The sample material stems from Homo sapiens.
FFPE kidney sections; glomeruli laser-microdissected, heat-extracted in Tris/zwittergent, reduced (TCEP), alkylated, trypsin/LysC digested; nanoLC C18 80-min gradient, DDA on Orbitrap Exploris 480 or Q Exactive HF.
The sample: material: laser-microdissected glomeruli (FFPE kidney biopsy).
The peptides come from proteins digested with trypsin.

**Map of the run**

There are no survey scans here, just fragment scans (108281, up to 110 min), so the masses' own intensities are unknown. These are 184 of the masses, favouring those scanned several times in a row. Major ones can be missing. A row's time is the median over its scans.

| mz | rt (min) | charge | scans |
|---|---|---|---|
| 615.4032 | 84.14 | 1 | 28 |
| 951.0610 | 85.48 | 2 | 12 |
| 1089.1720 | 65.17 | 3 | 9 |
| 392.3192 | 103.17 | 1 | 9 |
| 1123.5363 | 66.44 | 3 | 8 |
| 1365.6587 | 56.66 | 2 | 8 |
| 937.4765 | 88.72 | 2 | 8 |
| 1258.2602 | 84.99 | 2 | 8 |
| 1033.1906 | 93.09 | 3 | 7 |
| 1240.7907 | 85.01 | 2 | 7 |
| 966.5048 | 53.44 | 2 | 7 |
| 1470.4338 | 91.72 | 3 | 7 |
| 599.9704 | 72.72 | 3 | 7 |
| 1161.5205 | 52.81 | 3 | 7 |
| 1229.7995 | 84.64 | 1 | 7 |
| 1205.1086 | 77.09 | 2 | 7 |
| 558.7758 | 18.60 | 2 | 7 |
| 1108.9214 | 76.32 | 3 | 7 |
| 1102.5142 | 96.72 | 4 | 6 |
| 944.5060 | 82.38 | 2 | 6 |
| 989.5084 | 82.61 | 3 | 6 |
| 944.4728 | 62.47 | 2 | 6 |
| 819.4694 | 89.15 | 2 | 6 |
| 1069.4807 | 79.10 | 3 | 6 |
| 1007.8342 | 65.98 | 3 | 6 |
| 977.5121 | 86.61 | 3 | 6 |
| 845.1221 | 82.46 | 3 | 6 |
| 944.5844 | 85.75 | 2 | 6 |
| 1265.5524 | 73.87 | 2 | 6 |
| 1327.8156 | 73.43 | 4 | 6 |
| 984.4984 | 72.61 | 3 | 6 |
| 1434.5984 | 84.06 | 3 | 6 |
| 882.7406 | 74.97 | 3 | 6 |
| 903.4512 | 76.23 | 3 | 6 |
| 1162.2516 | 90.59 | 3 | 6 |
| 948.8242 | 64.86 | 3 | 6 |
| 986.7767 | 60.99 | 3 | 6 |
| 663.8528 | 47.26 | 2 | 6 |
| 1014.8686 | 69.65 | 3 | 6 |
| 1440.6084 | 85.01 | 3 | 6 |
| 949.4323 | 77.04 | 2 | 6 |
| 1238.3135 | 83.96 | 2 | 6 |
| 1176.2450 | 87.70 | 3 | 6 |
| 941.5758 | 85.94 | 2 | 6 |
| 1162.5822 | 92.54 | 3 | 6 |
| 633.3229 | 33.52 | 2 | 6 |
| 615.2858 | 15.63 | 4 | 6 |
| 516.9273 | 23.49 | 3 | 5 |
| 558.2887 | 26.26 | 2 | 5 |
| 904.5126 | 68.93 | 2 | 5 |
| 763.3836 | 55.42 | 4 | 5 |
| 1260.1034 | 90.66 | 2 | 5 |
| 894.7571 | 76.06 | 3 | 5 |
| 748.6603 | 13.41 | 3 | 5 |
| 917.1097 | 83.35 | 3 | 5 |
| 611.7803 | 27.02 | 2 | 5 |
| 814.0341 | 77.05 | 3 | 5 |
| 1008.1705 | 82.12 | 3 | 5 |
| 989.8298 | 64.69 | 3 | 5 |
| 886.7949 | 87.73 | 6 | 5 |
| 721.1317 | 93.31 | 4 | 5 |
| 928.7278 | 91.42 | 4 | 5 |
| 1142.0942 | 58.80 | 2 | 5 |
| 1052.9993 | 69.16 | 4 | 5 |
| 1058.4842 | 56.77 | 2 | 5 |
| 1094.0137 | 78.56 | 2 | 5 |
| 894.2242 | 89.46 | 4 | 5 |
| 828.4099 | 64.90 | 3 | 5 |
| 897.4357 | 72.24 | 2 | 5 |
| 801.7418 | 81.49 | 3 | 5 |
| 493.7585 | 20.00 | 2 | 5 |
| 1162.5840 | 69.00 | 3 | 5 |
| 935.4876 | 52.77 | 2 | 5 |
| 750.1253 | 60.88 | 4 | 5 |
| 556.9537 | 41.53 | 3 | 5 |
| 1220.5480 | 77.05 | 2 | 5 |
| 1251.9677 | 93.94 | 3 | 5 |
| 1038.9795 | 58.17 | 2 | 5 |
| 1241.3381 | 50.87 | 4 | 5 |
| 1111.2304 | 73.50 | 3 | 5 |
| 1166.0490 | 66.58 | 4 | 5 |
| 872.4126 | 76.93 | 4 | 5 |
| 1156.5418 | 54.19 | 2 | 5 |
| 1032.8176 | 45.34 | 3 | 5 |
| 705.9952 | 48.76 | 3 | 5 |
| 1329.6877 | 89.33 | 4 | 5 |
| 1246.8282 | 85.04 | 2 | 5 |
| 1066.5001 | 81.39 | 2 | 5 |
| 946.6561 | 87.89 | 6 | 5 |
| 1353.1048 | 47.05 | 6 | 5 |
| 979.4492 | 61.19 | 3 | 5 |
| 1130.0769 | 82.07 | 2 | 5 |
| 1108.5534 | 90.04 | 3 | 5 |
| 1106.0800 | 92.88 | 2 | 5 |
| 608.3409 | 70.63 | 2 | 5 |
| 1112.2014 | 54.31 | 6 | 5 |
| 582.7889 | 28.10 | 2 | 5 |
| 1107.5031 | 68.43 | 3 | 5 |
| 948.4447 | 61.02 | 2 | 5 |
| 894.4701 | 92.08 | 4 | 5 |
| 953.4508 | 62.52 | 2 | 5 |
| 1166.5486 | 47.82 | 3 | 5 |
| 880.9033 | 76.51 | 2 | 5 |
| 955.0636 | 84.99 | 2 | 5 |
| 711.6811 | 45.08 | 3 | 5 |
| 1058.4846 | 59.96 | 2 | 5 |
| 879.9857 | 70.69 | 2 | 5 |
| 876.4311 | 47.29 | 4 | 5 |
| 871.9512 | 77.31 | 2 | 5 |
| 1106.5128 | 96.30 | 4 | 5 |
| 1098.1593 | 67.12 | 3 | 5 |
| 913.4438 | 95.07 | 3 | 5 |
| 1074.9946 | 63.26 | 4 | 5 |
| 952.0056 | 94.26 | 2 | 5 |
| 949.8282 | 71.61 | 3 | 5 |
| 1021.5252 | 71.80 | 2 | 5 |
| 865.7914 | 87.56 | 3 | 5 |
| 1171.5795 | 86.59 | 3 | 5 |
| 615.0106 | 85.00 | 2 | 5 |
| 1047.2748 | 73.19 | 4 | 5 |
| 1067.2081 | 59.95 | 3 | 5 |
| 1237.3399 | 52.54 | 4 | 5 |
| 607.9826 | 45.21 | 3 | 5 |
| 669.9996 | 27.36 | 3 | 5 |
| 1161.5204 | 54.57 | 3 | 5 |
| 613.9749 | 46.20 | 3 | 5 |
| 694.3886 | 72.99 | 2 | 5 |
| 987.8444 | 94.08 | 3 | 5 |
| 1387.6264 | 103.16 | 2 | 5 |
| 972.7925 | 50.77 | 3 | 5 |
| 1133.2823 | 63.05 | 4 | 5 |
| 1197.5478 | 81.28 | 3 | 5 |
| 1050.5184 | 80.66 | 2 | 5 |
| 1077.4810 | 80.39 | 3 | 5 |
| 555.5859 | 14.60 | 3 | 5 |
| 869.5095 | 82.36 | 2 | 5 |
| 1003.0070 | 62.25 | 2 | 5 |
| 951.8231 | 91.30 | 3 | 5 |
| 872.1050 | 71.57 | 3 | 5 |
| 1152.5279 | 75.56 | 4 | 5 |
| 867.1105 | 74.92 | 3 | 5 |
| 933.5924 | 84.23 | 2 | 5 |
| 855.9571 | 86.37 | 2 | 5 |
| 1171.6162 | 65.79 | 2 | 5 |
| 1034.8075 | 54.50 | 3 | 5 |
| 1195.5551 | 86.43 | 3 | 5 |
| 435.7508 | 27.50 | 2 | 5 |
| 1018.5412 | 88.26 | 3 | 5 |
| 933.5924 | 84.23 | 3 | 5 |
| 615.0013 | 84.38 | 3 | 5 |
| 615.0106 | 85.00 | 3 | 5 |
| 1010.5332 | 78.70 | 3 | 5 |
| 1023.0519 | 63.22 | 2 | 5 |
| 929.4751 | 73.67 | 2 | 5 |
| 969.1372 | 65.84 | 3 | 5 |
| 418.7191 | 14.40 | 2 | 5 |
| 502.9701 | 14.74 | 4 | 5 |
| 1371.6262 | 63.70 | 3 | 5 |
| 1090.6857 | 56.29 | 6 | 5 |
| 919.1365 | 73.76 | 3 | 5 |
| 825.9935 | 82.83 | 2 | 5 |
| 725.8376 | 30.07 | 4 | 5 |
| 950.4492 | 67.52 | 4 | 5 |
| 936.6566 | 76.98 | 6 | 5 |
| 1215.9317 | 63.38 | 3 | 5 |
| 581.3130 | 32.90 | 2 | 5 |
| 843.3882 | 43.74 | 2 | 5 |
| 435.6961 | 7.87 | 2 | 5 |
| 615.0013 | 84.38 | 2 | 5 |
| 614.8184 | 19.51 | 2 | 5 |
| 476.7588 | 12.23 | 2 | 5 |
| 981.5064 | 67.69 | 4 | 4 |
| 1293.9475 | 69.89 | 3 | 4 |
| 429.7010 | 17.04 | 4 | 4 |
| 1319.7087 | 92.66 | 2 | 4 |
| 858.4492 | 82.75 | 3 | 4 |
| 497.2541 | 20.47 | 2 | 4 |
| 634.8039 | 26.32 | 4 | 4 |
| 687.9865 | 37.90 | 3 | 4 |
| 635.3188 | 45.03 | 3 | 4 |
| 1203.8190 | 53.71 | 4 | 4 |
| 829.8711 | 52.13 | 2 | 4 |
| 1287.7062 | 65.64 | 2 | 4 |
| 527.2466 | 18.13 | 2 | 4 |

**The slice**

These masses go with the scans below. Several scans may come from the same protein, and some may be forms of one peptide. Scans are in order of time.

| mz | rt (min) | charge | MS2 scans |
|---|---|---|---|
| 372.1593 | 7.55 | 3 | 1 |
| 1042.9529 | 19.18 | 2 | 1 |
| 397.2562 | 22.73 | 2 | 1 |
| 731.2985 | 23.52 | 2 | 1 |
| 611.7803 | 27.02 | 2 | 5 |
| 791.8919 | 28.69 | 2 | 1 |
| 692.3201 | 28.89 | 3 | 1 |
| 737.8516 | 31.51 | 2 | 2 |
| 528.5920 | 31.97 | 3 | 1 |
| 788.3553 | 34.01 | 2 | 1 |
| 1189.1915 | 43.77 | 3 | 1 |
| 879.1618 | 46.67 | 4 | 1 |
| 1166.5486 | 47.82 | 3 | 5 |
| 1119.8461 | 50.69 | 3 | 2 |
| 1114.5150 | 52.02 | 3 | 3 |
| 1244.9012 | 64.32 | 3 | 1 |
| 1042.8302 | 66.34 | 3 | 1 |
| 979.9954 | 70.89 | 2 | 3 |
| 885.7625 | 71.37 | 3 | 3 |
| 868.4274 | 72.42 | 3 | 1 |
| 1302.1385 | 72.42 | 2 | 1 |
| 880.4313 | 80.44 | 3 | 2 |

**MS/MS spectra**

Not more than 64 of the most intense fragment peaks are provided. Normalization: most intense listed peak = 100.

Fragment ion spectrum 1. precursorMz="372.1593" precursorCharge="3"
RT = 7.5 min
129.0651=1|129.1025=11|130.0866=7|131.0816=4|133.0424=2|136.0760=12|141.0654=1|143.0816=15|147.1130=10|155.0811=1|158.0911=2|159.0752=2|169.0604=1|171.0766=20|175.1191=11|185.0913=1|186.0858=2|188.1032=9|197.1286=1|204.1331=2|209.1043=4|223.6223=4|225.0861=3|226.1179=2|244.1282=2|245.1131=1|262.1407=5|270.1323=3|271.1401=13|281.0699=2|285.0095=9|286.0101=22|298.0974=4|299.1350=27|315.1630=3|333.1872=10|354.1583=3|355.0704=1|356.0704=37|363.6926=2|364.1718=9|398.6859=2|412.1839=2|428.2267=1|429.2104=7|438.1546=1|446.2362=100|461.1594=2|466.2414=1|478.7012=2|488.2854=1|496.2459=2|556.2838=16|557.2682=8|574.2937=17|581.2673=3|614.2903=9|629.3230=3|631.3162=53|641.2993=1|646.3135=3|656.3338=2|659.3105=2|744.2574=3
Annotated peaks:
y1-H2O	129.1025
y1-NH3	130.0866
a2	131.0816
C(cam) immonium	133.0424
Y immonium	136.0760
b2-H2O	141.0654
y1	147.1130
b2	159.0752
y2-H2O	244.1282
y2-NH3	245.1131
y2	262.1407
y6(2+)	398.6859
b4-H2O	438.1546
y7(2+)	478.7012
y4	496.2459
y5	659.3105
Candidate sequences:
#1 GTC[+57.0215]HYYAN[+0.9840]K (confidence 90%)

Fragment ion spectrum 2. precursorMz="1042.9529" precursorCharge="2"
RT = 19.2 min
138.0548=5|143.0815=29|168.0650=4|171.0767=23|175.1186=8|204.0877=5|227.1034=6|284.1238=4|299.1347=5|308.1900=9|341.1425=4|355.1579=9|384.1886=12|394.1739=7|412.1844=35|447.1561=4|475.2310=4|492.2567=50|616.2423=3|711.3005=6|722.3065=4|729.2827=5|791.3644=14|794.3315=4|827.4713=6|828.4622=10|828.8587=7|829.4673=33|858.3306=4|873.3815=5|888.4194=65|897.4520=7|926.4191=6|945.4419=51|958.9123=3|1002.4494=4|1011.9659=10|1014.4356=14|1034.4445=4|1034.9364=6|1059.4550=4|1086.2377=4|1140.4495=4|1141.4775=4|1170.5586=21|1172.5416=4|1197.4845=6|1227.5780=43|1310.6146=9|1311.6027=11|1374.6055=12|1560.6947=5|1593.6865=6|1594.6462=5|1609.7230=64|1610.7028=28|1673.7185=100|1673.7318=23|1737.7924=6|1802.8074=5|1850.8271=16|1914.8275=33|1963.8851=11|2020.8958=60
Annotated peaks:
a2	143.0815
b2	171.0767
y1	175.1186
P[+15.9949]P[+15.9949] internal	227.1034
b3	284.1238
GAP[+15.9949]G internal	299.1347
b4	341.1425
P[+15.9949]P[+15.9949]GA internal	355.1579
a5	384.1886
b5-H2O	394.1739
b5	412.1844
P[+15.9949]GEM[+15.9949] internal	447.1561
y4-NH3	475.2310
y4	492.2567
b8	711.3005
y7	791.3644
b9-CH4SO	794.3315
y16-NH3(2+)	828.8587
b9	858.3306
y8	888.4194
y9	945.4419
y20(2+)	1014.4356
p-NH3(2+)	1034.4445
b12	1140.4495
y11	1170.5586
b13	1197.4845
y12	1227.5780
y13-CH4SO	1310.6146
y13	1374.6055
y15	1560.6947
y16-CH4SO	1609.7230
y16	1673.7185
y18-CH4SO	1737.7924
y19-CH4SO	1850.8271
y19	1914.8275
y20-CH4SO	1963.8851
Candidate sequences:
#1 GP[+15.9949]P[+15.9949]GAP[+15.9949]GEM[+15.9949]GPQGPP[+15.9949]GEP[+15.9949]GFR (confidence 75%)

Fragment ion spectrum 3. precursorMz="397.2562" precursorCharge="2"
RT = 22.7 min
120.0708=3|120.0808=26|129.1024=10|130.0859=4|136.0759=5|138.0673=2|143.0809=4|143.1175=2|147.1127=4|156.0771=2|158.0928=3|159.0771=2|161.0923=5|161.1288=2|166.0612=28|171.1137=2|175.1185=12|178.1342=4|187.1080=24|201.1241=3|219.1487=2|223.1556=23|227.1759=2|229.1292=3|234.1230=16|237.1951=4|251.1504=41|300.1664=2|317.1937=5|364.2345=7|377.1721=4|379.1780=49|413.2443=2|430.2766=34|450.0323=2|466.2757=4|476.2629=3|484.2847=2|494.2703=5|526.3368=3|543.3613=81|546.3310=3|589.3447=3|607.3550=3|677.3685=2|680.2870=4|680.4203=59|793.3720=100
Annotated peaks:
AA internal	143.0809
y1-NH3	158.0928
y1	175.1185
a2	223.1556
LL internal	227.1759
y2-NH3	229.1292
b2	251.1504
y3-NH3	300.1664
y3	317.1937
b3	364.2345
y4	430.2766
y5-NH3	526.3368
y5	543.3613
y6	680.4203
Candidate sequences:
#1 IHLLAAR (confidence 99%)

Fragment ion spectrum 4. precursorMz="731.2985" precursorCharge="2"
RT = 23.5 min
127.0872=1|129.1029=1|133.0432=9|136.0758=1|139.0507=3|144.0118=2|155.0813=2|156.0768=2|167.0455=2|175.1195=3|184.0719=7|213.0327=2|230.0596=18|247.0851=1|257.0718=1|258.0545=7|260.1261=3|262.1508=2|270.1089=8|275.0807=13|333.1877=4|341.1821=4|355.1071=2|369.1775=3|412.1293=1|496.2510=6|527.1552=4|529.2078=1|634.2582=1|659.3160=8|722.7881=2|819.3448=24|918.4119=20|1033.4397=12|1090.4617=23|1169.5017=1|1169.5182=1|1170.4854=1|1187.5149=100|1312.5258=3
Annotated peaks:
PG-CO internal	127.0872
a1	133.0432
Y immonium	136.0758
PG internal	155.0813
y1	175.1195
a2	247.0851
b2-H2O	257.0718
b2-NH3	258.0545
y2	262.1508
PGD internal	270.1089
b2	275.0807
y3	333.1877
b3-NH3	355.1071
PGDV internal	369.1775
b4-NH3	412.1293
y4	496.2510
b5-NH3	527.1552
PGDVC[+57.0215] internal	529.2078
y5	659.3160
p-NH3(2+)	722.7881
y6	819.3448
y7	918.4119
y8	1033.4397
y9	1090.4617
y10-H2O	1169.5017
y10-NH3	1170.4854
y10	1187.5149
Candidate sequences:
#1 C[+57.0215]NPGDVC[+57.0215]YYASR (confidence 99%)

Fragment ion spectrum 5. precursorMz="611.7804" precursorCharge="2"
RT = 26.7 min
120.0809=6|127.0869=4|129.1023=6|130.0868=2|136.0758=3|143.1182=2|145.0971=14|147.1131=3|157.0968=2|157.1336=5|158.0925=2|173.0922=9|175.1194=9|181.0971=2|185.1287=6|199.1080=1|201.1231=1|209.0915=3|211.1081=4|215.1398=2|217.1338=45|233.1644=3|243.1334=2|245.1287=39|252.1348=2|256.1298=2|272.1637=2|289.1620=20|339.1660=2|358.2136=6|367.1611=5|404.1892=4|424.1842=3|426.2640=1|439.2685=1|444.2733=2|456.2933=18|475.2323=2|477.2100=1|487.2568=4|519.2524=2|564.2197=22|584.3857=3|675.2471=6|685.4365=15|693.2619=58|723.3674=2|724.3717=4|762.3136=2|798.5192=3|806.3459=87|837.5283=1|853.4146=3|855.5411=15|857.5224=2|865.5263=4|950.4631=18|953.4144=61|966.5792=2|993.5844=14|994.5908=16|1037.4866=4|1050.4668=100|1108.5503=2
Annotated peaks:
F immonium	120.0809
a2	145.0971
y1-NH3	158.0925
b2	173.0922
y1	175.1194
TP-H2O internal	181.0971
TP internal	199.1080
IE-CO internal	215.1398
PF-CO internal	217.1338
IE internal	243.1334
PF internal	245.1287
b3-H2O	252.1348
y3	289.1620
PFI internal	358.2136
y4	404.1892
y8(2+)	477.2100
PFIE internal	487.2568
y5	564.2197
y6-H2O	675.2471
y6	693.2619
PFIEC[+57.0215]N[+0.9840] internal	762.3136
y7	806.3459
y8	953.4144
y9	1050.4668
Candidate sequences:
#1 ATPFIEC[+57.0215]N[+0.9840]GGR (confidence 99%)

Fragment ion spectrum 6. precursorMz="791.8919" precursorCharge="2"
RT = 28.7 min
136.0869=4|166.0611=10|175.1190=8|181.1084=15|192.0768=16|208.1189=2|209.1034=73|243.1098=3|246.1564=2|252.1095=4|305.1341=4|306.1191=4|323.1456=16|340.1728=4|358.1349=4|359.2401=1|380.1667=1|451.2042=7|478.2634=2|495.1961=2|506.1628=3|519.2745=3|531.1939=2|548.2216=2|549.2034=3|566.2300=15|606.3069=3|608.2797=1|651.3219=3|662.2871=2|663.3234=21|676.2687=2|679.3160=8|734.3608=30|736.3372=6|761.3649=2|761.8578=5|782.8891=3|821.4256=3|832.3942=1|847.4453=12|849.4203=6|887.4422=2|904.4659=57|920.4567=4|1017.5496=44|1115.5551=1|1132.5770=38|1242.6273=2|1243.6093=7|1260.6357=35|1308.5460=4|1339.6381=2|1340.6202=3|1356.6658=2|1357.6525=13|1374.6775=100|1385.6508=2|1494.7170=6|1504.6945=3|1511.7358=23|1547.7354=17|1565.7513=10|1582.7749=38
Annotated peaks:
y1	175.1190
a2	181.1084
b2	209.1034
NQ internal	243.1098
y2	246.1564
HN internal	252.1095
b3-H2O	305.1341
b3-NH3	306.1191
b3	323.1456
NQD internal	358.1349
y3	359.2401
HNQ internal	380.1667
b4	451.2042
HNQD internal	495.1961
y4	519.2745
b5-H2O	548.2216
b5-NH3	549.2034
b5	566.2300
y5	606.3069
a6	651.3219
b6-NH3	662.2871
y6	663.3234
b6	679.3160
y7	734.3608
b7	736.3372
p-H2O(2+)	782.8891
a8	821.4256
b8-NH3	832.3942
y8	847.4453
b8	849.4203
y9-NH3	887.4422
y9	904.4659
b9	920.4567
y10	1017.5496
y11-NH3	1115.5551
y11	1132.5770
y12-H2O	1242.6273
y12-NH3	1243.6093
y12	1260.6357
y13-H2O	1356.6658
y13-NH3	1357.6525
y13	1374.6775
y14-NH3	1494.7170
y14	1511.7358
p	1582.7749
Candidate sequences:
#1 AHNQDLGLAGSC[+57.0215]LAR (confidence 99%)

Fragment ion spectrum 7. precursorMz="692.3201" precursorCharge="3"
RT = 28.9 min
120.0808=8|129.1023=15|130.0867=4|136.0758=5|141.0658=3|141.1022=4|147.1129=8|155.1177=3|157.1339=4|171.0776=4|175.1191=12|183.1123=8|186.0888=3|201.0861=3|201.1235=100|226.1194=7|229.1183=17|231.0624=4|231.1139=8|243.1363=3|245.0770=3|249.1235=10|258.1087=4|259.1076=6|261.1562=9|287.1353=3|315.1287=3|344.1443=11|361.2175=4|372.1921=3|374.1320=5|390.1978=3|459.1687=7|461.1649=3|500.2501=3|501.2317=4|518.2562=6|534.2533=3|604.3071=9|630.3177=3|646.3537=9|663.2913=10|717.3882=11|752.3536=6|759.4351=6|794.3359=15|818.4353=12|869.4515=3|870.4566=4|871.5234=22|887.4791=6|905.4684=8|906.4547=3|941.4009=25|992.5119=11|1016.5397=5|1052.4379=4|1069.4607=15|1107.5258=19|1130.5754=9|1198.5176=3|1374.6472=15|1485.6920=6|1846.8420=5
Annotated peaks:
y1-H2O	129.1023
y1-NH3	130.0867
y1	147.1129
a2	201.1235
b2	229.1183
DD internal	231.0624
ED internal	245.0770
EQ internal	258.1087
y2	261.1562
b3	344.1443
y3-H2O	372.1921
y3	390.1978
b4	459.1687
y4-H2O	500.2501
y4-NH3	501.2317
y4	518.2562
y10(2+)	630.3177
y5	646.3537
y12(2+)	752.3536
y6	759.4351
y7-NH3	870.4566
y7	887.4791
y8	1016.5397
y9	1130.5754
y11	1374.6472
y12-H2O	1485.6920
y15	1846.8420
Candidate sequences:
#1 DLDDIEDENEQLKQENK (confidence 99%)
Apparently also in the isolation window: GGAEQFMEETER, charge 2, m/z 692.30; its peaks: y1 175.1191, b3 186.0888, b4 315.1287, y4 534.2533, y5 663.2913, y6 794.3359, y7 941.4009, y8 1069.4607

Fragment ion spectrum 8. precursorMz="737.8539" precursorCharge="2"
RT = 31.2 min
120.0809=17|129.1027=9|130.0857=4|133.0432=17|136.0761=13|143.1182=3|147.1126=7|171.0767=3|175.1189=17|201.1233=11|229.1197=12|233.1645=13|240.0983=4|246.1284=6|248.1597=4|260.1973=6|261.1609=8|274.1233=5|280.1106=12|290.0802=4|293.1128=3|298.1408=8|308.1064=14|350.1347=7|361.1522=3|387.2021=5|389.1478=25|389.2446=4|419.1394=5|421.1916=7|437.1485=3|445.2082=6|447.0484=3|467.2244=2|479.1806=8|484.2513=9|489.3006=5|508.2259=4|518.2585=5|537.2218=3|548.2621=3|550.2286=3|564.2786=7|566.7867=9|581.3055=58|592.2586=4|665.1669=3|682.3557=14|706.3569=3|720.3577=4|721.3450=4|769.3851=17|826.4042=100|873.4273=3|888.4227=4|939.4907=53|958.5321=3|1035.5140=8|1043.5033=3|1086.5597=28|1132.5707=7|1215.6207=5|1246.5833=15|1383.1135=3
Annotated peaks:
F immonium	120.0809
C(cam) immonium	133.0432
y1	175.1189
a2	201.1233
b2	229.1197
FI-CO internal	233.1645
FI internal	261.1609
C[+57.0215]F-CO internal	280.1106
EC[+57.0215] internal	290.0802
C[+57.0215]F internal	308.1064
a3	361.1522
y3	387.2021
b3	389.1478
EC[+57.0215]F-H2O internal	419.1394
C[+57.0215]FI internal	421.1916
EC[+57.0215]F internal	437.1485
y4-NH3	467.2244
y4	484.2513
y5-NH3	564.2786
y5	581.3055
y6	682.3557
y7	769.3851
y8	826.4042
y9	939.4907
y10	1086.5597
y11	1246.5833
Candidate sequences:
#1 VEC[+57.0215]FIGSTPPPDR (confidence 99%)

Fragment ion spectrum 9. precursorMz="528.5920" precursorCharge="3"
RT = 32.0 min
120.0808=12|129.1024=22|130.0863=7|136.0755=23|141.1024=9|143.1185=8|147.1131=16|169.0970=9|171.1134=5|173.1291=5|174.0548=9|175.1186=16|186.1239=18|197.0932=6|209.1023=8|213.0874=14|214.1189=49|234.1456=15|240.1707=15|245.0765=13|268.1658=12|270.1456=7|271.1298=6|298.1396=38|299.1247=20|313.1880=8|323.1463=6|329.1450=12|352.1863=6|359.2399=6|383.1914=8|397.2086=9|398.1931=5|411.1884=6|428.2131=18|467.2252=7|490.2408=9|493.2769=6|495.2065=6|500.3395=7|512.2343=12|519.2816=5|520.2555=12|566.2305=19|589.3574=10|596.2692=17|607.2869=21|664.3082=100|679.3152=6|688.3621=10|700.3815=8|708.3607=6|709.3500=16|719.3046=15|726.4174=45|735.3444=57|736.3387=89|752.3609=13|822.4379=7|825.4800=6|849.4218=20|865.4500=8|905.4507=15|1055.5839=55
Annotated peaks: no assignments
Candidate sequences: unknown

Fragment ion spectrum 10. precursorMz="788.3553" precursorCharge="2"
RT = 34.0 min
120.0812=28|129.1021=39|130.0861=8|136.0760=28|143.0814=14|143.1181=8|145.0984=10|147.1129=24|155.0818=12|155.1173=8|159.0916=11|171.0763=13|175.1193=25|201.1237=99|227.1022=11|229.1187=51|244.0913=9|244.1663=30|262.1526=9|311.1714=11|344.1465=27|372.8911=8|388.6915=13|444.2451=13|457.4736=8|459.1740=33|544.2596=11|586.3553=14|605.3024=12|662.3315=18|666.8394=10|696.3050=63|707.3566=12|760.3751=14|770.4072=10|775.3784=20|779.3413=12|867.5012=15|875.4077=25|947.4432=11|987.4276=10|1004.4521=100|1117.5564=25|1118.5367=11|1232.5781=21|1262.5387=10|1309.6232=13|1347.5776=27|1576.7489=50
Compared with scan 7, this peptide measures about 499.24 Da lighter. Recurring here: scan 7's b2, b3, b4 and y1. Shifted by that mass: that scan's y11 to 875.4077 (y7 here), y15 to 1347.5776 (y11 here).
Annotated peaks:
y1-H2O	129.1021
y1-NH3	130.0861
y1	147.1129
a2	201.1237
b2	229.1187
EN internal	244.0913
b3	344.1465
b4	459.1740
y6	760.3751
p-H2O(2+)	779.3413
y7	875.4077
y8-NH3	987.4276
y8	1004.4521
y9	1117.5564
y10	1232.5781
y11	1347.5776
Candidate sequences:
#1 DLDDIEDENEQLK (confidence 99%)

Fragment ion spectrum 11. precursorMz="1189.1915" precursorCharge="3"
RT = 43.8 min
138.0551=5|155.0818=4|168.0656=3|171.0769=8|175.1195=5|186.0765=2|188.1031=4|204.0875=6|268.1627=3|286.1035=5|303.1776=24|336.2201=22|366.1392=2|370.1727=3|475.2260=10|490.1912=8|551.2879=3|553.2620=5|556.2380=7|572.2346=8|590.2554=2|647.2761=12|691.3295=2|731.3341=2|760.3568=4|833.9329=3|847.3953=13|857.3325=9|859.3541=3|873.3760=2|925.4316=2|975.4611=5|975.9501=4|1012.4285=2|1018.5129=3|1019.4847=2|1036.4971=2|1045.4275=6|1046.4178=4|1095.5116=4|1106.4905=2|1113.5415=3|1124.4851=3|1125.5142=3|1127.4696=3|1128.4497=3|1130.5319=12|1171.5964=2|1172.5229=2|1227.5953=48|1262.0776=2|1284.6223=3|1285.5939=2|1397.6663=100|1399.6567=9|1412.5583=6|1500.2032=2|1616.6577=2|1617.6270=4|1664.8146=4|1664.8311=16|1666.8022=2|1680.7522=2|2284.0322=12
Annotated peaks:
PG internal	155.0818
P[+15.9949]G internal	171.0769
y1	175.1195
b3	286.1035
y2	303.1776
P[+15.9949]GAQ internal	370.1727
y4	475.2260
b5	490.1912
P[+15.9949]GDPGL internal	553.2620
P[+15.9949]GAQGE internal	556.2380
y5-H2O	572.2346
y5	590.2554
y6	647.2761
y7	760.3568
y8	847.3953
b9	859.3541
y20(2+)	975.4611
b11	1045.4275
y11	1130.5319
y12	1227.5953
y13	1284.6223
y14	1397.6663
b15-H2O	1412.5583
b17	1616.6577
y17	1664.8311
Candidate sequences:
#1 GDP[+15.9949]GFP[+15.9949]GAQGEP[+15.9949]GSQGEP[+15.9949]GDPGLP[+15.9949]GPP[+15.9949]GLSIGDGDQR (confidence 35%)

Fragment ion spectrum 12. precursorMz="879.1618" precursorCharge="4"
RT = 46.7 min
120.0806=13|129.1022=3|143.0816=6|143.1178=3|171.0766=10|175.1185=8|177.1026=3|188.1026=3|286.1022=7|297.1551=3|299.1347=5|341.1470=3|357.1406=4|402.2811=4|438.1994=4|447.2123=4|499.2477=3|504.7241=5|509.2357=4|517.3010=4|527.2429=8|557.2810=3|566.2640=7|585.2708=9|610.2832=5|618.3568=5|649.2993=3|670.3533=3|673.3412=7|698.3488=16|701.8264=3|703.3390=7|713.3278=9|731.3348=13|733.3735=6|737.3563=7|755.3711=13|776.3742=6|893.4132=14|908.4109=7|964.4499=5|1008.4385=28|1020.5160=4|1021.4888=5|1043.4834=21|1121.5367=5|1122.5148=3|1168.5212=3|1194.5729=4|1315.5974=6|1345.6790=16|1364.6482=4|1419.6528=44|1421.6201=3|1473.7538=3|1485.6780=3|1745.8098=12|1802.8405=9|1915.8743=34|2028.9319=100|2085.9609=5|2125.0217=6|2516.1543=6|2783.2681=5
Annotated peaks:
F immonium	120.0806
P[+15.9949]G-CO internal	143.0816
P[+15.9949]G internal	171.0766
y1	175.1185
a2	177.1026
P[+15.9949]GD internal	286.1022
P[+15.9949]GQ internal	299.1347
GP[+15.9949]P[+15.9949]G internal	341.1470
P[+15.9949]GDA internal	357.1406
y3	402.2811
y7-H2O(2+)	438.1994
y7(2+)	447.2123
y8(2+)	504.7241
P[+15.9949]P[+15.9949]GPAG internal	509.2357
y4	517.3010
P[+15.9949]GQID internal	527.2429
y5	618.3568
y12-NH3(2+)	701.8264
a8	703.3390
b8-H2O	713.3278
b8	731.3348
y6	733.3735
y7	893.4132
y8	1008.4385
y20(2+)	1043.4834
y9	1121.5367
b13	1168.5212
b14	1315.5974
y12	1419.6528
b16	1485.6780
y16	1745.8098
y17	1802.8405
y18	1915.8743
y19	2028.9319
y20	2085.9609
y24	2516.1543
y27	2783.2681
Candidate sequences:
#1 GFP[+15.9949]GDAGLP[+15.9949]GPP[+15.9949]GFLGP[+15.9949]P[+15.9949]GPAGTP[+15.9949]GQIDC[+57.0215]DTDVKR (confidence 60%)

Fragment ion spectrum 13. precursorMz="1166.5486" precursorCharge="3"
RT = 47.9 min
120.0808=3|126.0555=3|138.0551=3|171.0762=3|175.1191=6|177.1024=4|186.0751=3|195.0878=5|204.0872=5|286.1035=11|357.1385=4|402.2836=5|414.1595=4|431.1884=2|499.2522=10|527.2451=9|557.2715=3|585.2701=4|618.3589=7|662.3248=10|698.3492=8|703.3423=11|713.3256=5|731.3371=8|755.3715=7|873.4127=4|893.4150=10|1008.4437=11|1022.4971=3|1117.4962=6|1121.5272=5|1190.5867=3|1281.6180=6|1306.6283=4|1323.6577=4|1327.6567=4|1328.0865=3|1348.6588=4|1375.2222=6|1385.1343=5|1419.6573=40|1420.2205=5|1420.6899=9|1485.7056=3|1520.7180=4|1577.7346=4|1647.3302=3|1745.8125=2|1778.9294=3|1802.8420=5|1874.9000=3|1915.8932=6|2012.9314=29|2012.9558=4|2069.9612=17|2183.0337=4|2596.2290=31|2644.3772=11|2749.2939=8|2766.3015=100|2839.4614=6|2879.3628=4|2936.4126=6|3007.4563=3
Annotated peaks:
F immonium	120.0808
y1	175.1191
a2	177.1024
P[+15.9949]GD internal	286.1035
P[+15.9949]GDA internal	357.1385
y3	402.2836
P[+15.9949]GQID internal	527.2451
P[+15.9949]GPP[+15.9949]GF internal	585.2701
y5	618.3589
a8	703.3423
b8-H2O	713.3256
b8	731.3371
y16(2+)	873.4127
y7	893.4150
y8	1008.4437
y9	1121.5272
y12	1419.6573
b16	1485.7056
y13	1520.7180
y14	1577.7346
y16	1745.8125
y17	1802.8420
y18	1915.8932
y19	2012.9314
y20	2069.9612
y21	2183.0337
y27-H2O	2749.2939
Candidate sequences:
#1 GFP[+15.9949]GDAGLP[+15.9949]GPP[+15.9949]GFLGPP[+15.9949]GPAGTP[+15.9949]GQIDC[+57.0215]DTDVKR (confidence 60%)

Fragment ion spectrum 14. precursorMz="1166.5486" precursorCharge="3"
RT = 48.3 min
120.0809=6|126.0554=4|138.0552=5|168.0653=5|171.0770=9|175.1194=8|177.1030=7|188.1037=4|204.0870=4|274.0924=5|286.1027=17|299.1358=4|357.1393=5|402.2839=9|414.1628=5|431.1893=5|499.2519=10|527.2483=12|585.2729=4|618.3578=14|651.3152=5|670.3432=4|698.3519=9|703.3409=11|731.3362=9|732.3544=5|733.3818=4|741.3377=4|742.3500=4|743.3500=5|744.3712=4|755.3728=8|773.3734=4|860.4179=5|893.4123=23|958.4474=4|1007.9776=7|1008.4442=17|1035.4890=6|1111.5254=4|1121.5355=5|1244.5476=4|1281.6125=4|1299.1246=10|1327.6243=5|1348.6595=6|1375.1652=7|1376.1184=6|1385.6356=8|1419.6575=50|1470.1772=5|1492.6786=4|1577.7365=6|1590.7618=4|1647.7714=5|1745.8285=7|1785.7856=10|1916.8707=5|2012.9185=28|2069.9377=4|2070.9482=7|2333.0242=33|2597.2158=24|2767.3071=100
Annotated peaks:
F immonium	120.0809
P[+15.9949]G internal	171.0770
y1	175.1194
a2	177.1030
P[+15.9949]GD internal	286.1027
P[+15.9949]GQ internal	299.1358
P[+15.9949]GDA internal	357.1393
y3	402.2839
P[+15.9949]GDAG internal	414.1628
P[+15.9949]GQID internal	527.2483
P[+15.9949]GPP[+15.9949]GF internal	585.2729
y5	618.3578
a8	703.3409
b8	731.3362
y6	733.3818
y7	893.4123
y18(2+)	958.4474
y8	1008.4442
y20(2+)	1035.4890
b12	1111.5254
y9	1121.5355
y25(2+)	1299.1246
y26(2+)	1327.6243
y27-H2O(2+)	1375.1652
y12	1419.6575
y14	1577.7365
y32(2+)	1590.7618
y16	1745.8285
y17-NH3	1785.7856
y19	2012.9185
y20	2069.9377
y20 13C	2070.9482
y25	2597.2158
y27	2767.3071
Candidate sequences:
#1 GFP[+15.9949]GDAGLP[+15.9949]GPP[+15.9949]GFLGPP[+15.9949]GPAGTP[+15.9949]GQIDC[+57.0215]DTDVKR (confidence 70%)

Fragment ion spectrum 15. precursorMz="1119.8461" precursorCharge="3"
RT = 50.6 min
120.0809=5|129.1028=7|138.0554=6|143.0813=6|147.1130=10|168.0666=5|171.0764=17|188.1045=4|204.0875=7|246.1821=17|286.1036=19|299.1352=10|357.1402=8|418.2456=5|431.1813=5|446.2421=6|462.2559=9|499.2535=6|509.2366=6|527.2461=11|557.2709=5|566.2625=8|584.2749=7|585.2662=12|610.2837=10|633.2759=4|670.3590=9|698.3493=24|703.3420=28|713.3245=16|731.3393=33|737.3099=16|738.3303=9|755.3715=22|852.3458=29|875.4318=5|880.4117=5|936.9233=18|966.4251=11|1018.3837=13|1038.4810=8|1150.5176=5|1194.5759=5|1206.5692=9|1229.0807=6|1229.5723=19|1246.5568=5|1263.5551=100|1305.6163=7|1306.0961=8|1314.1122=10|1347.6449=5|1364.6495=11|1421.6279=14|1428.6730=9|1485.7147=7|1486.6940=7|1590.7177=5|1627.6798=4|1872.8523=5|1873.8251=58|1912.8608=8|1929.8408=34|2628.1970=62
Annotated peaks:
F immonium	120.0809
y1-H2O	129.1028
P[+15.9949]G-CO internal	143.0813
y1	147.1130
P[+15.9949]G internal	171.0764
y2	246.1821
P[+15.9949]GD internal	286.1036
P[+15.9949]GQ internal	299.1352
P[+15.9949]GDA internal	357.1402
DTDV internal	431.1813
y4	462.2559
P[+15.9949]P[+15.9949]GPAG internal	509.2366
P[+15.9949]GQID internal	527.2461
P[+15.9949]GPP[+15.9949]GF internal	585.2662
a8	703.3420
b8-H2O	713.3245
b8	731.3393
y6	737.3099
y14-NH3(2+)	738.3303
y7	852.3458
y18(2+)	936.9233
y10	1150.5176
y24(2+)	1229.0807
y11	1263.5551
y26(2+)	1314.1122
y13	1421.6279
b15	1428.6730
b16	1485.7147
y18	1872.8523
y19-NH3	1912.8608
y19	1929.8408
Candidate sequences:
#1 GFP[+15.9949]GDAGLP[+15.9949]GPP[+15.9949]GFLGP[+15.9949]P[+15.9949]GPAGTP[+15.9949]GQIDC[+57.0215]DTDVK (confidence 25%)
#2 GFP[+15.9949]GDAGLP[+15.9949]GPP[+15.9949]GFLGPP[+15.9949]GP[+15.9949]AGTP[+15.9949]GQIDC[+57.0215]DTDVK (confidence 10%)
These differ only in where the modification sits.

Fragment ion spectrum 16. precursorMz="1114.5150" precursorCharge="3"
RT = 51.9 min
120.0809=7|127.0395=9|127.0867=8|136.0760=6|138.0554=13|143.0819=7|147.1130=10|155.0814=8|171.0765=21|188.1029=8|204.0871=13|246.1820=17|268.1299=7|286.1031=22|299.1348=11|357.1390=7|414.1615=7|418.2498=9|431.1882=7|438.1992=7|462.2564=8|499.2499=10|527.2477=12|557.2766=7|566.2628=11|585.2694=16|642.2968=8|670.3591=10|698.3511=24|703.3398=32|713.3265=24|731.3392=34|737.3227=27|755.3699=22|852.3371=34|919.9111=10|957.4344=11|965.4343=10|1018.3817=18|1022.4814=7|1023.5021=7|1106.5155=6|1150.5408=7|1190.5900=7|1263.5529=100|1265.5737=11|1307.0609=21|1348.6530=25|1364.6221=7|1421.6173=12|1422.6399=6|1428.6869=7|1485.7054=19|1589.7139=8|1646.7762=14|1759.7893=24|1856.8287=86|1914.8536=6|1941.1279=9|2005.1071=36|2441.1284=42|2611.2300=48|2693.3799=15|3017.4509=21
Annotated peaks:
F immonium	120.0809
GP-CO internal	127.0867
P[+15.9949]G-CO internal	143.0819
y1	147.1130
GP internal	155.0814
P[+15.9949]G internal	171.0765
y2	246.1820
P[+15.9949]GP internal	268.1299
P[+15.9949]GD internal	286.1031
P[+15.9949]GQ internal	299.1348
P[+15.9949]GDA internal	357.1390
P[+15.9949]GDAG internal	414.1615
P[+15.9949]GPP[+15.9949]G internal	438.1992
y4	462.2564
P[+15.9949]GQID internal	527.2477
P[+15.9949]GPP[+15.9949]GF internal	585.2694
a8	703.3398
b8-H2O	713.3265
b8	731.3392
y6	737.3227
y7	852.3371
y18-H2O(2+)	919.9111
y19(2+)	957.4344
y8	965.4343
y11	1263.5529
y12	1364.6221
y13	1421.6173
b15	1428.6869
b16	1485.7054
y15	1589.7139
y17	1759.7893
y18	1856.8287
y24	2441.1284
y26	2611.2300
Candidate sequences:
#1 GFP[+15.9949]GDAGLP[+15.9949]GPP[+15.9949]GFLGPP[+15.9949]GPAGTP[+15.9949]GQIDC[+57.0215]DTDVK (confidence 35%)

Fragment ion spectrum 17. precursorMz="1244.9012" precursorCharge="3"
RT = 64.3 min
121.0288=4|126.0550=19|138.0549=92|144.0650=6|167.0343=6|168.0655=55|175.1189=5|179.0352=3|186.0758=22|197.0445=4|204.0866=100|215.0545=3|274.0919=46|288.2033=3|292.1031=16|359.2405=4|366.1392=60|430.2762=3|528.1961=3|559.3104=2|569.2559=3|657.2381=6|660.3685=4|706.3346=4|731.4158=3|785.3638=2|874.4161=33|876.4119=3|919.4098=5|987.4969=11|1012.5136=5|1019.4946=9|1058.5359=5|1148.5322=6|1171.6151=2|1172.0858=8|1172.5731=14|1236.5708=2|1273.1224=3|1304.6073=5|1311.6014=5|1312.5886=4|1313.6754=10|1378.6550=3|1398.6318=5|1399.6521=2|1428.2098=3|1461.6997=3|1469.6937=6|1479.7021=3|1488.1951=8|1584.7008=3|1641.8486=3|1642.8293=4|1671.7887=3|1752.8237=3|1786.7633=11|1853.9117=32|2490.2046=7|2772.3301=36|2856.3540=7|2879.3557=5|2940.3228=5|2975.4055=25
Annotated peaks:
y1	175.1189
y2	288.2033
y3	359.2405
y4	430.2762
y5	559.3104
y6	660.3685
y7	731.4158
y9	1019.4946
y10	1148.5322
b13	1304.6073
y11	1311.6014
y12	1398.6318
y13	1469.6937
y14	1584.7008
y16	1786.7633
Candidate sequences:
#1 VVGSADAGQYNLEITDAELSDDASYEC[+57.0215]QATEAALR (confidence 90%)

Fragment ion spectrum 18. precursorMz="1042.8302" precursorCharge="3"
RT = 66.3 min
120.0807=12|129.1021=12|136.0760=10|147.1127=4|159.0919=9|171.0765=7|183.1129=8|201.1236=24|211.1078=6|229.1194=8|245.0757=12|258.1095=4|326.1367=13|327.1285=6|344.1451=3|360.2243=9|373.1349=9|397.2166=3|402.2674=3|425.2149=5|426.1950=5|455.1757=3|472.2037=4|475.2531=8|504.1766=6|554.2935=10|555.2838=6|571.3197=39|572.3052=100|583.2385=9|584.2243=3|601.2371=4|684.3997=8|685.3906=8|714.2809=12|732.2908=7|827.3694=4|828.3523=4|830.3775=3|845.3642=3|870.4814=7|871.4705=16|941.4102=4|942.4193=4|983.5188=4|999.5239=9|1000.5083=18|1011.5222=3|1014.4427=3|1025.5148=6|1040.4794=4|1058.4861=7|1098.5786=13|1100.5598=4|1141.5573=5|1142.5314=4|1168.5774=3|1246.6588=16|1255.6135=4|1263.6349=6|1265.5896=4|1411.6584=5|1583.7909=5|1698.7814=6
Annotated peaks:
F immonium	120.0807
y1-H2O	129.1021
Y immonium	136.0760
y1	147.1127
W immonium	159.0919
a2	201.1236
b2-H2O	211.1078
b2	229.1194
DE internal	245.0757
EQ internal	258.1095
b3-H2O	326.1367
PN[+0.9840]N internal	327.1285
b3	344.1451
y3	360.2243
DEQ internal	373.1349
b4-H2O	455.1757
VDEQ internal	472.2037
y4	475.2531
DEQM internal	504.1766
y5-NH3	555.2838
y5	572.3052
b5-H2O	583.2385
b5-NH3	584.2243
b5	601.2371
y6	685.3906
b6-H2O	714.2809
b6	732.2908
b7-H2O	827.3694
b7-NH3	828.3523
b7	845.3642
y7	871.4705
b8-H2O	941.4102
b8-H2O 13C	942.4193
y8	1000.5083
b17(2+)	1014.4427
b9-H2O	1040.4794
b9	1058.4861
y19(2+)	1141.5573
y10	1246.6588
y21(2+)	1263.6349
b12-NH3	1411.6584
y13	1583.7909
y14	1698.7814
Candidate sequences:
#1 EVDEQMLNVQNKN[+0.9840]SSYFVEWIPN[+0.9840]NVK (confidence 55%)
#2 EVDEQMLNVQN[+0.9840]KNSSYFVEWIPN[+0.9840]NVK (confidence 25%)
#3 EVDEQMLNVQ[+0.9840]NKNSSYFVEWIPN[+0.9840]NVK (confidence 10%)
These differ only in where the modification sits.

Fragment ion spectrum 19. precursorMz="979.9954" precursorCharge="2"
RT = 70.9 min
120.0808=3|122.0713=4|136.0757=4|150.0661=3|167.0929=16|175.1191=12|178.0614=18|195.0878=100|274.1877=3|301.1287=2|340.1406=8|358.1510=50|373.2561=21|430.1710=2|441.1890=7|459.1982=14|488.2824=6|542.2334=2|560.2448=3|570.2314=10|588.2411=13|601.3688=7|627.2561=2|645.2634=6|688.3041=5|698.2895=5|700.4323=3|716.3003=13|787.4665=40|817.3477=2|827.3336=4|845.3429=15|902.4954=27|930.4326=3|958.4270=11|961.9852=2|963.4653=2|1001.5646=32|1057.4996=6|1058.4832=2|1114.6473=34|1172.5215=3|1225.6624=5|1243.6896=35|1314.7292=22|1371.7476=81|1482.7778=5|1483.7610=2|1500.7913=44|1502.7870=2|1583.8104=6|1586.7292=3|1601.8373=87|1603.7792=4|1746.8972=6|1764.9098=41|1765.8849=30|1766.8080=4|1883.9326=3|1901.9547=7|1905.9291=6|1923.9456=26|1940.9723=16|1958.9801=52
Annotated peaks:
Y immonium	136.0757
a2	167.0929
y1	175.1191
b2	195.0878
y2	274.1877
HY internal	301.1287
b3-H2O	340.1406
b3	358.1510
y3	373.2561
b4-H2O	441.1890
b4	459.1982
y4	488.2824
a5	560.2448
b5-H2O	570.2314
b5	588.2411
y5	601.3688
b6-H2O	627.2561
b6	645.2634
a7	688.3041
b7-H2O	698.2895
y6	700.4323
b7	716.3003
y7	787.4665
a8	817.3477
b8-H2O	827.3336
b8	845.3429
y8	902.4954
a9	930.4326
b9	958.4270
y9	1001.5646
b10	1057.4996
y10	1114.6473
b11	1172.5215
y11	1243.6896
y12	1314.7292
y13	1371.7476
y14-H2O	1482.7778
y14-NH3	1483.7610
y14	1500.7913
b15	1586.7292
y15	1601.8373
y16-H2O	1746.8972
y16	1764.9098
y17	1901.9547
p	1958.9801
Candidate sequences:
#1 GHYTEGAELVDSVLDVVR (confidence 99%)

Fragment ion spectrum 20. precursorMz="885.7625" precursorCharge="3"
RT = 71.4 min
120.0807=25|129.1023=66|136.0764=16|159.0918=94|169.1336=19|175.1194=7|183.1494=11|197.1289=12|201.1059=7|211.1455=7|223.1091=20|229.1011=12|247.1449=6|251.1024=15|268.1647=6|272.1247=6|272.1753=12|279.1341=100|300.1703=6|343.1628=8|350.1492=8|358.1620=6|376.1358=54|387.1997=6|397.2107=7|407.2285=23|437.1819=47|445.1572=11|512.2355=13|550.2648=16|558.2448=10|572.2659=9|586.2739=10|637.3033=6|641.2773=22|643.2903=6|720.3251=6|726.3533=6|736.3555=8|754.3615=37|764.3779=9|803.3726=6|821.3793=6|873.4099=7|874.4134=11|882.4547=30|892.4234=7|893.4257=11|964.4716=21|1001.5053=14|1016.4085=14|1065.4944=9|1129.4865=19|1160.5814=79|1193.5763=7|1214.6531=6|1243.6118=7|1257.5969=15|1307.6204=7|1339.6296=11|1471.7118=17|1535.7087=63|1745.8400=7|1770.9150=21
Annotated peaks:
Y immonium	136.0764
W immonium	159.0918
PV-CO internal	169.1336
PL-CO internal	183.1494
PV internal	197.1289
PM-CO internal	201.1059
PL internal	211.1455
a2	223.1091
PM internal	229.1011
b2	251.1024
PVA internal	268.1647
WL-CO internal	272.1753
y2	279.1341
WL internal	300.1703
YW internal	350.1492
DEI internal	358.1620
PMM[+15.9949] internal	376.1358
WLS internal	387.1997
PVAE internal	397.2107
y3	407.2285
b3	437.1819
AEDE internal	445.1572
PVAED internal	512.2355
b4	550.2648
PLPMM[+15.9949] internal	586.2739
b5	637.3033
PVAEDE internal	641.2773
PMM[+15.9949]PVA internal	643.2903
y6	764.3779
b7-H2O	821.3793
b8-H2O	892.4234
y7	893.4257
y8	964.4716
y10	1160.5814
y11-CH4SO	1243.6118
y11	1307.6204
y13-CH4SO	1471.7118
y13	1535.7087
y15	1745.8400
Candidate sequences:
#1 SYWLSTTAPLPMM[+15.9949]PVAEDEIKPY (confidence 90%)
#2 SYWLSTTAPLPM[+15.9949]MPVAEDEIKPY (confidence 5%)
These differ only in where the modification sits.

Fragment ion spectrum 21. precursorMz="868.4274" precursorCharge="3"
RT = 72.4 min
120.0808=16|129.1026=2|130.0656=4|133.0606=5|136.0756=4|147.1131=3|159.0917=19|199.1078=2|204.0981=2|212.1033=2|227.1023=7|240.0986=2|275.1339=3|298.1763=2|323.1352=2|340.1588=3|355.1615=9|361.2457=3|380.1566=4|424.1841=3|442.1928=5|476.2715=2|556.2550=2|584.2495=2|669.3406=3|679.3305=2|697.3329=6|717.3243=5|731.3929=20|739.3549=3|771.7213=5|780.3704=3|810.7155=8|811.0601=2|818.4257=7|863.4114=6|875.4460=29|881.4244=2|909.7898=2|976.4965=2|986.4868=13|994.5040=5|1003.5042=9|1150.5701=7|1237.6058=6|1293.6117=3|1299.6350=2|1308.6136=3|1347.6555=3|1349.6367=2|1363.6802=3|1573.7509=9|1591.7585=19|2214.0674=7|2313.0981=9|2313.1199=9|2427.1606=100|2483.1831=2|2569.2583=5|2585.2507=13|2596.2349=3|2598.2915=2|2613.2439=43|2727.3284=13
Annotated peaks:
F immonium	120.0808
y1-H2O	129.1026
Y immonium	136.0756
y1	147.1131
W immonium	159.0917
PEQ internal	355.1615
y3	361.2457
b3-H2O	380.1566
PEQS internal	442.1928
y4	476.2715
a4	556.2550
b4	584.2495
a5	669.3406
b5	697.3329
PEQSFQ internal	717.3243
y7	731.3929
b6-H2O	780.3704
y8	818.4257
y9	875.4460
b7-H2O	881.4244
y10-NH3	986.4868
b8-H2O	994.5040
y10	1003.5042
y11	1150.5701
y12	1237.6058
y13-H2O	1347.6555
b11-NH3	1349.6367
y15-H2O	1573.7509
y15	1591.7585
Candidate sequences:
#1 YSFWLTTIPEQSFQGSPSADTLK (confidence 99%)

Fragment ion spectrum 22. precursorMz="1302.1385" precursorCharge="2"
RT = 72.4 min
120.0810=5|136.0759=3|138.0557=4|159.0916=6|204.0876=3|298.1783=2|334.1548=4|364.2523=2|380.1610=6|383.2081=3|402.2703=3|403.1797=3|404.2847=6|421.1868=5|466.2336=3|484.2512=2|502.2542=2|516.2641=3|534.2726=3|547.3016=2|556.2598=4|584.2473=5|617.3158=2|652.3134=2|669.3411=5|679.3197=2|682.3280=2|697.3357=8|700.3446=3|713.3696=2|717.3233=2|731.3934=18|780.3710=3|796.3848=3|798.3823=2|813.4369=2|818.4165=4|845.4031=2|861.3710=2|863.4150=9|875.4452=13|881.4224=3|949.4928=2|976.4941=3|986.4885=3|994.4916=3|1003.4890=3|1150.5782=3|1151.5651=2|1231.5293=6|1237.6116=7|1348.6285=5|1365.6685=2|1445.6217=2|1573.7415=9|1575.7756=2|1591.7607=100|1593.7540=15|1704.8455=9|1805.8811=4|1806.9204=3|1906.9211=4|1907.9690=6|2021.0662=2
Same neutral mass as scan 21, at another charge and at about the same time. Recurring here: that scan's b5, y7, y8, y9, y10, y11, y12 and y15.
Annotated peaks:
F immonium	120.0810
Y immonium	136.0759
W immonium	159.0916
FW internal	334.1548
b3-H2O	380.1610
SFW-H2O internal	403.1797
SFW internal	421.1868
SFWL internal	534.2726
y5	547.3016
a4	556.2598
b4	584.2473
y6-NH3	617.3158
a5	669.3411
b5-H2O	679.3197
b5	697.3357
y7-H2O	713.3696
PEQSFQ internal	717.3233
y7	731.3934
b6-H2O	780.3710
y15(2+)	796.3848
b6	798.3823
y8	818.4165
y9	875.4452
b7-H2O	881.4224
y10-NH3	986.4885
b8-H2O	994.4916
y10	1003.4890
y11	1150.5782
y12	1237.6116
y13-NH3	1348.6285
y13	1365.6685
y15-H2O	1573.7415
y15	1591.7607
y16	1704.8455
y17	1805.8811
y18	1906.9211
Candidate sequences:
#1 YSFWLTTIPEQSFQGSPSADTLK (confidence 99%)

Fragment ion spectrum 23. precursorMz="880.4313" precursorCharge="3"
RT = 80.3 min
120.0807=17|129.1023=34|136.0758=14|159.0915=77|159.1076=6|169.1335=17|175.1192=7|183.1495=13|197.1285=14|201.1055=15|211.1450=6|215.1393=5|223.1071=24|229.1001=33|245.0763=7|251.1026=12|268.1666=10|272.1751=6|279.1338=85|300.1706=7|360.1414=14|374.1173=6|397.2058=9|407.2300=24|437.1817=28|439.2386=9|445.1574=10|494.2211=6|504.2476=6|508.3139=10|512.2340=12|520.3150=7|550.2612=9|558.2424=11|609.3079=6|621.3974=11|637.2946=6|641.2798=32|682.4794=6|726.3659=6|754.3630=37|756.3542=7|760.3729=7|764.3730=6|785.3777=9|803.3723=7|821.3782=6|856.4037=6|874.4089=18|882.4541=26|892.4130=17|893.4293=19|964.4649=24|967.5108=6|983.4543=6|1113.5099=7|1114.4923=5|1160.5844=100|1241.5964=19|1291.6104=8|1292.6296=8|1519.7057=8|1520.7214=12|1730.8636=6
Compared with scan 20, the neutral mass is about 15.99 Da lighter. Shared peaks include that scan's b4, b5, y2, y3, y6, y7, y8 and y10. Shifted by that mass: that scan's y11 to 1291.6104, y13 to 1519.7057.
Annotated peaks:
Y immonium	136.0758
W immonium	159.0915
PV-CO internal	169.1335
PL-CO internal	183.1495
PV internal	197.1285
PM-CO internal	201.1055
PL internal	211.1450
a2	223.1071
PM internal	229.1001
ED internal	245.0763
b2	251.1026
PVA internal	268.1666
WL-CO internal	272.1751
y2	279.1338
WL internal	300.1706
PMM internal	360.1414
EDE internal	374.1173
PVAE internal	397.2058
y3	407.2300
b3	437.1817
PLPM internal	439.2386
AEDE internal	445.1574
PVAED internal	512.2340
y4	520.3150
b4	550.2612
b5	637.2946
PVAEDE internal	641.2798
y13(2+)	760.3729
y6	764.3730
b7-H2O	821.3782
b8-H2O	892.4130
y7	893.4293
y8	964.4649
y10	1160.5844
y11	1291.6104
y13	1519.7057
y13 13C	1520.7214
Candidate sequences:
#1 SYWLSTTAPLPMMPVAEDEIKPY (confidence 99%)

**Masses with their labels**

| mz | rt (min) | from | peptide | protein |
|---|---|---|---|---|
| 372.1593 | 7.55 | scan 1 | GTC[+57.0215]HYYAN[+0.9840]K | COL4A2 |
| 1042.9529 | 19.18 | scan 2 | GP[+15.9949]P[+15.9949]GAP[+15.9949]GEM[+15.9949]GPQGPP[+15.9949]GEP[+15.9949]GFR (uncertain) | COL4A2, if the peptide is right |
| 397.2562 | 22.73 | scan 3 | IHLLAAR | ESYT1 |
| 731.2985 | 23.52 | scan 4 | C[+57.0215]NPGDVC[+57.0215]YYASR | COL4A2 |
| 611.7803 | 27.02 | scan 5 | ATPFIEC[+57.0215]N[+0.9840]GGR | COL4A2 |
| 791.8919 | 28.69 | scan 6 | AHNQDLGLAGSC[+57.0215]LAR | COL4A2 |
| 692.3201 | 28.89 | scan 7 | DLDDIEDENEQLKQENK | PAWR |
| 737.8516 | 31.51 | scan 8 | VEC[+57.0215]FIGSTPPPDR | KIRREL1 |
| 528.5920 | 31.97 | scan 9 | no label | - |
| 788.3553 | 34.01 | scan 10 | DLDDIEDENEQLK | PAWR |
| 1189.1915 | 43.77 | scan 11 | GDP[+15.9949]GFP[+15.9949]GAQGEP[+15.9949]GSQGEP[+15.9949]GDPGLP[+15.9949]GPP[+15.9949]GLSIGDGDQR (only a guess) | COL4A2, if the peptide is right |
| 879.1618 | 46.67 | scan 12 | GFP[+15.9949]GDAGLP[+15.9949]GPP[+15.9949]GFLGP[+15.9949]P[+15.9949]GPAGTP[+15.9949]GQIDC[+57.0215]DTDVKR (uncertain) | COL4A2, if the peptide is right |
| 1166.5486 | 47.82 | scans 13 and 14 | GFP[+15.9949]GDAGLP[+15.9949]GPP[+15.9949]GFLGPP[+15.9949]GPAGTP[+15.9949]GQIDC[+57.0215]DTDVKR (uncertain) | COL4A2, if the peptide is right |
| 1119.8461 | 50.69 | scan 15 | GFP[+15.9949]GDAGLP[+15.9949]GPP[+15.9949]GFLGP[+15.9949]P[+15.9949]GPAGTP[+15.9949]GQIDC[+57.0215]DTDVK (only a guess) | COL4A2, if the peptide is right |
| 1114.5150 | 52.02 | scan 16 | GFP[+15.9949]GDAGLP[+15.9949]GPP[+15.9949]GFLGPP[+15.9949]GPAGTP[+15.9949]GQIDC[+57.0215]DTDVK (only a guess) | COL4A2, if the peptide is right |
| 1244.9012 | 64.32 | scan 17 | VVGSADAGQYNLEITDAELSDDASYEC[+57.0215]QATEAALR | KIRREL1 |
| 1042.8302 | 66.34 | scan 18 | EVDEQMLNVQNKN[+0.9840]SSYFVEWIPN[+0.9840]NVK (site uncertain) | TUBB (or a close relative) |
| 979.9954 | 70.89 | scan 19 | GHYTEGAELVDSVLDVVR | TUBB (or a close relative) |
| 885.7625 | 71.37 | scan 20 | SYWLSTTAPLPMM[+15.9949]PVAEDEIKPY (site uncertain) | COL4A2 |
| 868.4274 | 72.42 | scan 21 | YSFWLTTIPEQSFQGSPSADTLK | COL4A2 |
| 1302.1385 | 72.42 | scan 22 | YSFWLTTIPEQSFQGSPSADTLK | COL4A2 |
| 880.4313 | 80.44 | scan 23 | SYWLSTTAPLPMMPVAEDEIKPY | COL4A2 |

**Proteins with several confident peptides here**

- Scans 1, 4, 5, 6, 20, 21, 22 and 23: 6 peptides of Collagen alpha-2(IV) chain (COL4A2, P08572). These scans cover residues 1526-1540, 1549-1560, 1564-1586 and 1652-1694 of its 1712 residues. Scans 2, 11, 12, 13, 14, 15 and 16 may belong here too.
- Scans 7 and 10: 2 peptides of PRKC apoptosis WT1 regulator protein (PAWR, Q96IZ0). These scans cover residues 313-329 of its 340 residues.
- Scans 8 and 17: 2 peptides of Kin of IRRE-like protein 1 (KIRREL1, Q96J84). These scans cover residues 74-108 and 411-423 of its 757 residues.
- Scans 18 and 19: 2 peptides of Tubulin beta chain (TUBB, P07437). These scans cover residues 104-121 and 325-350 of its 444 residues. Each could also come from a close relative.